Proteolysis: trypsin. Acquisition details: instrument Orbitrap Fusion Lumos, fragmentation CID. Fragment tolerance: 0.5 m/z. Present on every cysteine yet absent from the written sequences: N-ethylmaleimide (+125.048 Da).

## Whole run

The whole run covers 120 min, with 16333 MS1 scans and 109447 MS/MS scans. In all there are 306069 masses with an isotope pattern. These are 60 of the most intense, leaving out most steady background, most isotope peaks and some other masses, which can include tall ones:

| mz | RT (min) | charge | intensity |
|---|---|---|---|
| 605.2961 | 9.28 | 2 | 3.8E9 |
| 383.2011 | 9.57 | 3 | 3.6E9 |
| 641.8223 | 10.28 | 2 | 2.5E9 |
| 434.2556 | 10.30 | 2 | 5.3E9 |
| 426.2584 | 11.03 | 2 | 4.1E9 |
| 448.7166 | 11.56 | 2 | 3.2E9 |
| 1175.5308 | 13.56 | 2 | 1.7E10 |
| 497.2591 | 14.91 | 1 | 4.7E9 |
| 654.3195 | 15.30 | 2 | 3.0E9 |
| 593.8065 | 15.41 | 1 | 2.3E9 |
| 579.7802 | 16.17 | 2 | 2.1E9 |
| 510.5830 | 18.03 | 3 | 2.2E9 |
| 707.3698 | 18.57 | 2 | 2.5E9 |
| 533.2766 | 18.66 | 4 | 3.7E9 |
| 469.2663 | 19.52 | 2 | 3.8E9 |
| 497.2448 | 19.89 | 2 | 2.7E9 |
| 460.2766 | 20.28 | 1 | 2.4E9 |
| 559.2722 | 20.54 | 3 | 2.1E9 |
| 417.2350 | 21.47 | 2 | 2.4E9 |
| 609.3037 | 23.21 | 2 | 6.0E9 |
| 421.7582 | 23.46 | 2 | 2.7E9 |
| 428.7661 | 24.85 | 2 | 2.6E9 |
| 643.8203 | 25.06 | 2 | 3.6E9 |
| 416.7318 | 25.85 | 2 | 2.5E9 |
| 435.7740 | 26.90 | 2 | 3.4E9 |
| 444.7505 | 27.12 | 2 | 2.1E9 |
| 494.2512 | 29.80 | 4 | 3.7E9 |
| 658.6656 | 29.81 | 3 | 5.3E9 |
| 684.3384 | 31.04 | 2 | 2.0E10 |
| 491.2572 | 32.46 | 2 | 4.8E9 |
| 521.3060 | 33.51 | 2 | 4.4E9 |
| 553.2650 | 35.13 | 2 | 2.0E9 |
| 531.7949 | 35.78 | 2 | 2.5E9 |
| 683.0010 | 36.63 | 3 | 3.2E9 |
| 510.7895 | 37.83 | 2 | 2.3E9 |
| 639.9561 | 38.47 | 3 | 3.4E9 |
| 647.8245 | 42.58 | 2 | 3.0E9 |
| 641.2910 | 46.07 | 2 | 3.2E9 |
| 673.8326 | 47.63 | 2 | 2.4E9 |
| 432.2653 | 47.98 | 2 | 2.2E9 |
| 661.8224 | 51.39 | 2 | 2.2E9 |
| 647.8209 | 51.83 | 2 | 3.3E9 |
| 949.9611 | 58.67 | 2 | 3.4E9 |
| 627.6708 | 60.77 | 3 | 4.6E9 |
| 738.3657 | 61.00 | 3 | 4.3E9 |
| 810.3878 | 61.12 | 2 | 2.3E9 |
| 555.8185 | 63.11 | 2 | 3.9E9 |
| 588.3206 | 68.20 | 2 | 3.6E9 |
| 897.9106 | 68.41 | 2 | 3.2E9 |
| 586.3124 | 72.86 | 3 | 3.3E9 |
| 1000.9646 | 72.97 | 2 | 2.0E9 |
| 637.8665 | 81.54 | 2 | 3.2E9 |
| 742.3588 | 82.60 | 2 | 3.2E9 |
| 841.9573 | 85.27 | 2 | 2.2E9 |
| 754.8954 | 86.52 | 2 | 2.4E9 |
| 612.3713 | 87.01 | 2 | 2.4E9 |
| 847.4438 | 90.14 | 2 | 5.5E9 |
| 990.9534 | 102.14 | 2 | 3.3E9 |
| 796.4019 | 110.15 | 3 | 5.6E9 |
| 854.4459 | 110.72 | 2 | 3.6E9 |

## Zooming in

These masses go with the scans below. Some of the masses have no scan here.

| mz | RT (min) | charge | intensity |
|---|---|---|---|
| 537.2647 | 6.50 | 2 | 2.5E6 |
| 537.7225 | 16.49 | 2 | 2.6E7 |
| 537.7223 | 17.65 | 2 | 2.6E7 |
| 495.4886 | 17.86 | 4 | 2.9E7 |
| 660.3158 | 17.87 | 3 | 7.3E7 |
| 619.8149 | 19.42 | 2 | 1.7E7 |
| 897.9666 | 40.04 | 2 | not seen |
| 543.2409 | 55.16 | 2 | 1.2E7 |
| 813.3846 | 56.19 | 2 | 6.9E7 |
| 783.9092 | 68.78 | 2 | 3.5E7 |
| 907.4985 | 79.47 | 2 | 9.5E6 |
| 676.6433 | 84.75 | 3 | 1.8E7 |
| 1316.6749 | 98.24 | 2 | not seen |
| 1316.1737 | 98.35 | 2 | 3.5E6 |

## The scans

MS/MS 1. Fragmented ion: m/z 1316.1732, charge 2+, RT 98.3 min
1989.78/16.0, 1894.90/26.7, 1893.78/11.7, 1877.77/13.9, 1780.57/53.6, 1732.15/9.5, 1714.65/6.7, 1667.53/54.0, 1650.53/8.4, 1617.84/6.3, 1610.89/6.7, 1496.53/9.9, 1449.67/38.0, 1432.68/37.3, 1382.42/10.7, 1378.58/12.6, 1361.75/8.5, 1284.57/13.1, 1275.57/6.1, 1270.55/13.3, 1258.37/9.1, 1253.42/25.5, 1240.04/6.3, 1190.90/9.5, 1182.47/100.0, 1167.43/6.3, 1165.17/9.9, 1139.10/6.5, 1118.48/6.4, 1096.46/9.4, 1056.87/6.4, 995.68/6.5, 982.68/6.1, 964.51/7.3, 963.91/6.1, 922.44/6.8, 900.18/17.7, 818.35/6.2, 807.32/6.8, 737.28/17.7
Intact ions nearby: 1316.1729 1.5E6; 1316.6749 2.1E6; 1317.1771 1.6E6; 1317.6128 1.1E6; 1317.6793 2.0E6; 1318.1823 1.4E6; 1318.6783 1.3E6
Likeliest peptide: VQNGIILILGNNEAPANYPDNTYK [strong]
Peaks accounted for:
- y_6+, 737.28
- y_7+, 900.18
- b_9+, 964.51
- b_11-NH3+, 1118.48
- y_10+, 1182.47
- y_11+, 1253.42
- b_13-NH3+, 1361.75
- b_13+, 1378.58
- y_12+, 1382.42
- b_14-NH3+, 1432.68
- b_14+, 1449.67
- y_13+, 1496.53
- b_16+, 1617.84
- y_15-NH3+, 1650.53
- y_15+, 1667.53
- b_17-NH3+, 1714.65
- y_16+, 1780.57
- b_18-NH3+, 1877.77
- y_17+, 1893.78
- b_18+, 1894.90
- y_18-NH3+, 1989.78

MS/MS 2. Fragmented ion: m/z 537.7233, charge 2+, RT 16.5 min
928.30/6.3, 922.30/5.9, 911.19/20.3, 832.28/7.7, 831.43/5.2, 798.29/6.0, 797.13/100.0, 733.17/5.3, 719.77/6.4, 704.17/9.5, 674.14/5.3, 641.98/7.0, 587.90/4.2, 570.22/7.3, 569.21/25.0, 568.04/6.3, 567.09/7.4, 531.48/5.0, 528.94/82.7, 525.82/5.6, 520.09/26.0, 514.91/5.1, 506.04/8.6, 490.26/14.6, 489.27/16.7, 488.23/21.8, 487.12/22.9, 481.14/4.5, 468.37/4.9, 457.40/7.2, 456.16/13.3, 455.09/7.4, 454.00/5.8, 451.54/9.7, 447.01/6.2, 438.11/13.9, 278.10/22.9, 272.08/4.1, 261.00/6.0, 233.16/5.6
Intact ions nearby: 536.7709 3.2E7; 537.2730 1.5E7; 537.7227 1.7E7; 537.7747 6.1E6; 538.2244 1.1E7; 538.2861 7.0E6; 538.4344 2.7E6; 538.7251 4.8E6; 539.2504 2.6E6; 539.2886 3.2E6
Likeliest peptide: YNCMYQK [very strong]
Peaks accounted for:
- b_2-NH3+, 261.00
- b_2+, 278.10
- y_3+, 438.11
- y_6++, 456.16
- b_3+, 506.04
- precursor-H2O++, 528.94
- y_4+, 569.21
- y_4+ M+1, 570.22
- y_5+, 797.13
- y_5+ M+1, 798.29
- y_6+ or b_6-NH3+, 911.19
- b_6+, 928.30

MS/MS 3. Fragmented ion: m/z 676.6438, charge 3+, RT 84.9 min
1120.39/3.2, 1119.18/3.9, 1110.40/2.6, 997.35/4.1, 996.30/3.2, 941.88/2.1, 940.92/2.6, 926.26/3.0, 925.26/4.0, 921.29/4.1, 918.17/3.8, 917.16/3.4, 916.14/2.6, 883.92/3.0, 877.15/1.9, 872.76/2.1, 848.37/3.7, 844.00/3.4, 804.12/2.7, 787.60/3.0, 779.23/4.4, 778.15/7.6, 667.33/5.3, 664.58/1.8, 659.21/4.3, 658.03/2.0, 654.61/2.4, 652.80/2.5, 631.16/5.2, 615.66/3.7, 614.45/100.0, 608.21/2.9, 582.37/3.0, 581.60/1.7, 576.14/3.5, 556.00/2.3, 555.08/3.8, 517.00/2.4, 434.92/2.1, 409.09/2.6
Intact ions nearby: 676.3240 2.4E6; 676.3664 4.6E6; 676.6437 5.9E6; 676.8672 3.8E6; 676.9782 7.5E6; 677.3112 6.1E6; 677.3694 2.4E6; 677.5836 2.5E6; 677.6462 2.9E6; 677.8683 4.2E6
Likeliest peptide: ADPHLCDFLESHYLDK [strong]
Peaks accounted for:
- y_14+++, 614.45
- b_14++, 883.92

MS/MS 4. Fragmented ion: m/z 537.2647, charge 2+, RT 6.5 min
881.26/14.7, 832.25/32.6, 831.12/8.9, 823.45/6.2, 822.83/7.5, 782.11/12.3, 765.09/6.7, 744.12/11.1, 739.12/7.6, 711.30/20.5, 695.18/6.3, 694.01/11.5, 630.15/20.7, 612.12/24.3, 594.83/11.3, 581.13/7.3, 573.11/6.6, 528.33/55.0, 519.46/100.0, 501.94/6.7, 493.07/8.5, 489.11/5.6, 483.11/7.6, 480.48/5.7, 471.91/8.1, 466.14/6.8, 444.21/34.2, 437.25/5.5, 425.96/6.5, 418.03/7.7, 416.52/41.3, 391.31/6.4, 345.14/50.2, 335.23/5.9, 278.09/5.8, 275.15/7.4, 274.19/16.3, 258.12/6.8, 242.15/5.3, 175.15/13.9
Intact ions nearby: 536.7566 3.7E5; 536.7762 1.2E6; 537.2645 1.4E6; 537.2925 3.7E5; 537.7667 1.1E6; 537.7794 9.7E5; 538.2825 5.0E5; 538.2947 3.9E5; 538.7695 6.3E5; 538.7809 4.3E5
Likeliest peptide: EAENGEVAVR [very strong]
Peaks accounted for:
- y_1+, 175.15
- y_2+, 274.19
- y_3+, 345.14
- b_4-H2O+, 425.96
- y_8++, 437.25
- y_4+ or b_4+, 444.21
- b_5-H2O+, 483.11
- precursor-H2O++, 528.33
- y_5+, 573.11
- b_6-H2O+, 612.12
- b_6+ or y_6+, 630.15
- b_7-H2O+, 711.30
- y_7+, 744.12
- b_8-H2O+, 782.11
- b_9-H2O+, 881.26

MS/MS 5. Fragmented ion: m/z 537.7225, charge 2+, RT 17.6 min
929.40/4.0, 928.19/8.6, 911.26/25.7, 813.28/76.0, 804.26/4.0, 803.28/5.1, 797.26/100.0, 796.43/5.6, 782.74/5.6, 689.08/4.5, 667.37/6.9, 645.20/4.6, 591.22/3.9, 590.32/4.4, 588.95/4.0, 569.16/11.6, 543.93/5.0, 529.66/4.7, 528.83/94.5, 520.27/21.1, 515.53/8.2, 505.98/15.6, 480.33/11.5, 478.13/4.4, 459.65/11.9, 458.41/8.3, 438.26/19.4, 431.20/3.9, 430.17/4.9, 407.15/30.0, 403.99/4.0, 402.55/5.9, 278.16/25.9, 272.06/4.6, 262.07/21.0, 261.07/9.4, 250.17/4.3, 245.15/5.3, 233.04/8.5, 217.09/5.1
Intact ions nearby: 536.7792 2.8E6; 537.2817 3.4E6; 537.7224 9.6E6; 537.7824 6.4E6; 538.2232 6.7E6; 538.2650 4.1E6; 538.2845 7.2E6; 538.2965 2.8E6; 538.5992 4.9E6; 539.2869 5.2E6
Same precursor as scan 2. Shared peaks include that scan's b_2+, b_3+, b_6+, y_3+, y_4+ and y_5+.
Likeliest peptide: YNCMYQK [very strong]
Peaks accounted for:
- b_2-NH3+, 261.07
- b_2+, 278.16
- y_3+, 438.26
- a_3+, 478.13
- b_3+, 505.98
- precursor-H2O++, 528.83
- y_4+, 569.16
- y_5+, 797.26
- y_6+, 911.26
- b_6+, 928.19

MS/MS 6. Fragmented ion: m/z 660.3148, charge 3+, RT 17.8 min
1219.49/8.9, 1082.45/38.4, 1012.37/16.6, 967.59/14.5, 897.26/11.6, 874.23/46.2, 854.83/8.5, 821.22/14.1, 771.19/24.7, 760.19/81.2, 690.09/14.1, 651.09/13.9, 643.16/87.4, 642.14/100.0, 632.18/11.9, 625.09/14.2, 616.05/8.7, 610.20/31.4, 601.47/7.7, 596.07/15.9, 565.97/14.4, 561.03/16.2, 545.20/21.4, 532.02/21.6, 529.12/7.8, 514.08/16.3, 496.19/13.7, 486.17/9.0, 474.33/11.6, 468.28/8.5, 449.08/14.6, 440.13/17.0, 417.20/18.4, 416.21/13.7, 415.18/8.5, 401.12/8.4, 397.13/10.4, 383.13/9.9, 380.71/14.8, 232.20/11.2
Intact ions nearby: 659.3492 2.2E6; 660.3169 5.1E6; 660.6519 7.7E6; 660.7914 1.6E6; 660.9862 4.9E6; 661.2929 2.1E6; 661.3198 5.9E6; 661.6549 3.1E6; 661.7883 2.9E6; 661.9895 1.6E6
Likeliest peptide: NRGVVMNPVDHPMGGGEGR [strong]
Peaks accounted for:
- y_2+, 232.20
- y_8++, 380.71
- y_4-NH3+, 401.12
- y_9++, 449.08
- y_6-H2O+, 514.08
- y_6+, 532.02
- b_11-H2O++, 601.47
- b_11++, 610.20
- y_8+, 760.19
- b_7+, 771.19
- y_17++, 854.83
- b_17++, 874.23
- y_9+, 897.26
- b_9+, 967.59
- y_10+, 1012.37
- b_10+, 1082.45
- b_11+, 1219.49

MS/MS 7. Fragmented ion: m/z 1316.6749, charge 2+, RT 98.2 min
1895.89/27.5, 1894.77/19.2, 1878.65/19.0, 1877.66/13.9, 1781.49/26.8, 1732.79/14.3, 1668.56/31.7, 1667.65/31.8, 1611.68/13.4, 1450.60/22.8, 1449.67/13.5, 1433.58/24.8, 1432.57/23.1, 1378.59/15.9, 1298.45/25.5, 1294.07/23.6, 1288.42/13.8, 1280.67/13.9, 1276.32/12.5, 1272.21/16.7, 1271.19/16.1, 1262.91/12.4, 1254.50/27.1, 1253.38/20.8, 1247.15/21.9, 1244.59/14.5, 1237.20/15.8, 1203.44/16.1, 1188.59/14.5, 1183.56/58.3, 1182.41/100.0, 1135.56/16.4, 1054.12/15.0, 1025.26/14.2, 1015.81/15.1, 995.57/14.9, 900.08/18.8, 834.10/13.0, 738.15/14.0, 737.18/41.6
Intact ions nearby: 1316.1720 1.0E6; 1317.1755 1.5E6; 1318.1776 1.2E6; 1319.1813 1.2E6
Relative to scan 1, the neutral mass is about 1.00 Da heavier. The peaks in common include that scan's b_13+, b_14+, y_6+ and y_7+.
Likeliest peptide: VQNGIILILGNNEAPAN(deam)YPDNTYK [weak] / VQNGIILILGNN(deam)EAPANYPDNTYK [very weak] / VQNGIILILGN(deam)NEAPANYPDNTYK [very weak] / VQNGIILILGNNEAPANYPDNTYK picked at isotope +1 [very weak]
The extra dalton could be deamidation or an isotope peak.
Peaks accounted for (first sequence):
- y_6+, 737.18
- y_7+, 900.08
- y_18-H2O++, 995.57
- b_11+, 1135.56
- y_11+, 1254.50
- b_13+, 1378.59
- b_14-NH3+, 1432.57
- b_14-NH3+ M+1, 1433.58
- b_14+, 1449.67
- y_14+, 1611.68
- y_15+, 1668.56
- b_17+, 1732.79
- y_16+, 1781.49
- y_17-NH3+ or b_18-H2O+, 1877.66
- y_17+, 1894.77
- b_18+, 1895.89

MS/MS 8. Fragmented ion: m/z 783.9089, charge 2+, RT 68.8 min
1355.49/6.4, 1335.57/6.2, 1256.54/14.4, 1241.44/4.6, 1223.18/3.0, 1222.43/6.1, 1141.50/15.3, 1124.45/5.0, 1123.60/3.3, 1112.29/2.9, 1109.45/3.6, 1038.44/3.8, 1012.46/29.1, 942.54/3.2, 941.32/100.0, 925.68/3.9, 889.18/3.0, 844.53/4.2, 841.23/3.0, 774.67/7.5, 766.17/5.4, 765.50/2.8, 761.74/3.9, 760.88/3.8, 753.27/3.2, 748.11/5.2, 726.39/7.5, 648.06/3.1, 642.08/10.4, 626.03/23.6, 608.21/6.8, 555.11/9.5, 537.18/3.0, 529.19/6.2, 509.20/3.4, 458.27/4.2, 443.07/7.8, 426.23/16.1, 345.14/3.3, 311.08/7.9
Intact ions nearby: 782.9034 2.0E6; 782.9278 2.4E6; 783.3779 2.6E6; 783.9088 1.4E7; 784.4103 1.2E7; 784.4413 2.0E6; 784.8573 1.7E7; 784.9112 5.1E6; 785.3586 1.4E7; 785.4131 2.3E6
Likeliest peptide: PNVDEAPSDLAIIGR [very strong]
Peaks accounted for:
- b_3+, 311.08
- y_3+, 345.14
- b_4+, 426.23
- y_4+, 458.27
- y_5+, 529.19
- b_5-H2O+, 537.18
- b_5+, 555.11
- b_6-H2O+, 608.21
- b_6+, 626.03
- y_6+, 642.08
- y_8+, 844.53
- y_9+, 941.32
- y_10+, 1012.46
- b_10+, 1038.44
- b_11+, 1109.45
- y_11-H2O+, 1123.60
- y_11-NH3+, 1124.45
- y_11+, 1141.50
- b_12+, 1222.43
- y_12+, 1256.54
- b_13+, 1335.57
- y_13+, 1355.49

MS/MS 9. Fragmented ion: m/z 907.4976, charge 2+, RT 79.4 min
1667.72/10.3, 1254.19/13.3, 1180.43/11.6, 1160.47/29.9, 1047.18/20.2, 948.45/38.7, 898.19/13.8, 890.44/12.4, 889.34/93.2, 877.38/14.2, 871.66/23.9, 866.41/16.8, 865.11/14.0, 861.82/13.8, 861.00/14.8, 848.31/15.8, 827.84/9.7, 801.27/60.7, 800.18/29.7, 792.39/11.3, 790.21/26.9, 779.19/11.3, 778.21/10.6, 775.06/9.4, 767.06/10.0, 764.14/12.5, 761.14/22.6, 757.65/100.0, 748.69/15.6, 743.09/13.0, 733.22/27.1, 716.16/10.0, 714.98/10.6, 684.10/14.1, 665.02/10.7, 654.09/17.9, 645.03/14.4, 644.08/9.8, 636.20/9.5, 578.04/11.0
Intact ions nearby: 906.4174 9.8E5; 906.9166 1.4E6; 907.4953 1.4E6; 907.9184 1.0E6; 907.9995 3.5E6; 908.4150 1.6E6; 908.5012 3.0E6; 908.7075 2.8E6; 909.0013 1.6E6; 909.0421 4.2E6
Likeliest peptide: VISPGTVIVSAGGEVSDVK [very strong]
Peaks accounted for:
- b_7-H2O+, 636.20
- b_7+, 654.09
- y_7+, 733.22
- y_16++, 757.65
- y_8+, 790.21
- y_17++, 801.27
- b_9-H2O+, 848.31
- b_9+, 866.41
- precursor-H2O++, 898.19
- y_10+, 948.45
- y_11+, 1047.18
- y_12+, 1160.47
- b_18+, 1667.72

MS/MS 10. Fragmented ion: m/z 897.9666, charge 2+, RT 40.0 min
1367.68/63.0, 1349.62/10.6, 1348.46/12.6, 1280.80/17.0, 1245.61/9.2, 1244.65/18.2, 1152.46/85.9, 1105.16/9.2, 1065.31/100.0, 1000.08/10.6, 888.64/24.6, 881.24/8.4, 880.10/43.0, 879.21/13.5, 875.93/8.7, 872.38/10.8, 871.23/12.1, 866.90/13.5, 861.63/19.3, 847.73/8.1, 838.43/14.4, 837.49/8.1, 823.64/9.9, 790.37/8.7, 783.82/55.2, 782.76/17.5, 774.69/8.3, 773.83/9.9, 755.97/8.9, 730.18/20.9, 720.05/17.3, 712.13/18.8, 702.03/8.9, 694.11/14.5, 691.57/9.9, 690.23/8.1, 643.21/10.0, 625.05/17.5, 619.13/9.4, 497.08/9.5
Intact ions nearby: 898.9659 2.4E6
Likeliest peptide: VNTISQSPTFTTAGSGVK [strong]
Peaks accounted for:
- b_5-H2O+, 497.08
- y_7+, 619.13
- b_6-H2O+, 625.05
- b_6+, 643.21
- b_7-H2O+, 712.13
- y_8+, 720.05
- b_7+, 730.18
- precursor-H2O++, 888.64
- y_11+, 1065.31
- y_12+, 1152.46
- b_13+, 1348.46
- b_13+ M+1, 1349.62
- y_14+, 1367.68

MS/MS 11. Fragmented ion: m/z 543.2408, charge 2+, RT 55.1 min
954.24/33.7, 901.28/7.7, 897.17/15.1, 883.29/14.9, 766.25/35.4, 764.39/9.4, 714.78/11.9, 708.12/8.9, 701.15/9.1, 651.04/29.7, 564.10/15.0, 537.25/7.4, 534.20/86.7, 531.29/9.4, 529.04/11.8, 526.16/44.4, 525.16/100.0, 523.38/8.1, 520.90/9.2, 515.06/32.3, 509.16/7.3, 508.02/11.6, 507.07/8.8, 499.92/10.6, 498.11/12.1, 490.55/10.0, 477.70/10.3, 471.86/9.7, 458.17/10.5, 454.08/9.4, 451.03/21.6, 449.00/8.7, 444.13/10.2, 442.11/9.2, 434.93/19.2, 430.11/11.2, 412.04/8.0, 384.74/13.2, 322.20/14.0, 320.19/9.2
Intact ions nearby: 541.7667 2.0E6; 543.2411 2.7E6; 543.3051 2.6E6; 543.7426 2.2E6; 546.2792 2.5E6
Likeliest peptide: MGMDSLEFR [very strong]
Peaks accounted for:
- b_4+, 434.93
- y_7++, 449.00
- y_3+, 451.03
- y_8++, 477.70
- precursor-H2O++, 534.20
- y_4+, 564.10
- y_5+, 651.04
- y_6+, 766.25
- y_7+, 897.17
- y_8+, 954.24

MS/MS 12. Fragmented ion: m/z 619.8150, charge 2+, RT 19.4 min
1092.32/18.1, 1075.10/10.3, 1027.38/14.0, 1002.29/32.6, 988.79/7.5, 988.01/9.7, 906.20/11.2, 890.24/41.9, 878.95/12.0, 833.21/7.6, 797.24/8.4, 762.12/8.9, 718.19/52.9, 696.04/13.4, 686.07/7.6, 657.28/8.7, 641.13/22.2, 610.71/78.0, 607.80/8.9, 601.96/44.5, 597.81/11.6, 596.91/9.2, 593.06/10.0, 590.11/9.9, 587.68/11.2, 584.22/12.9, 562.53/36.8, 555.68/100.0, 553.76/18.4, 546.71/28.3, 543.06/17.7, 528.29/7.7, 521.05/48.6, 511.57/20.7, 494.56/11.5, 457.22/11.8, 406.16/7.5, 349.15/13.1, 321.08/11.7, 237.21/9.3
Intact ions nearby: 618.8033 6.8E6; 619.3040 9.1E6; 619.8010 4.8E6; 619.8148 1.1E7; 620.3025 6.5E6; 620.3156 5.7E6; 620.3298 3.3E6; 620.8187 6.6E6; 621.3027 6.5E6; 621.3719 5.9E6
Likeliest peptide: GGPHGDSGLTGRK [very strong]
Peaks accounted for:
- a_4+, 321.08
- b_4+, 349.15
- b_5+, 406.16
- b_6+, 521.05
- b_12++, 546.71
- y_11-H2O++, 553.76
- y_11++, 562.53
- b_7-H2O+, 590.11
- precursor-H2O++, 610.71
- y_7+, 718.19
- y_8+, 833.21
- y_9+, 890.24
- y_10+, 1027.38
- b_12+, 1092.32

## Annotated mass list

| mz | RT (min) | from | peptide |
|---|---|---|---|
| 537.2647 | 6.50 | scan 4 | EAENGEVAVR |
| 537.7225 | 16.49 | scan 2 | YNCMYQK |
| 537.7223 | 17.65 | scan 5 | YNCMYQK |
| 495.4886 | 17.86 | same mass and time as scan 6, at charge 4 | NRGVVMNPVDHPMGGGEGR |
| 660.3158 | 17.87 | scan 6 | NRGVVMNPVDHPMGGGEGR |
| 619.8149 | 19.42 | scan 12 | GGPHGDSGLTGRK |
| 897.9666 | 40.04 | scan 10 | VNTISQSPTFTTAGSGVK |
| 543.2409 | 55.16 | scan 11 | MGMDSLEFR |
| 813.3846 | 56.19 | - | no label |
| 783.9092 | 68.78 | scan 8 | PNVDEAPSDLAIIGR |
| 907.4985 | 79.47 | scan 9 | VISPGTVIVSAGGEVSDVK |
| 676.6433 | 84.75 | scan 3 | ADPHLCDFLESHYLDK |
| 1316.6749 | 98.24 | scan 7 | VQNGIILILGNNEAPAN(deam)YPDNTYK (uncertain) |
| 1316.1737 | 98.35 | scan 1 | VQNGIILILGNNEAPANYPDNTYK |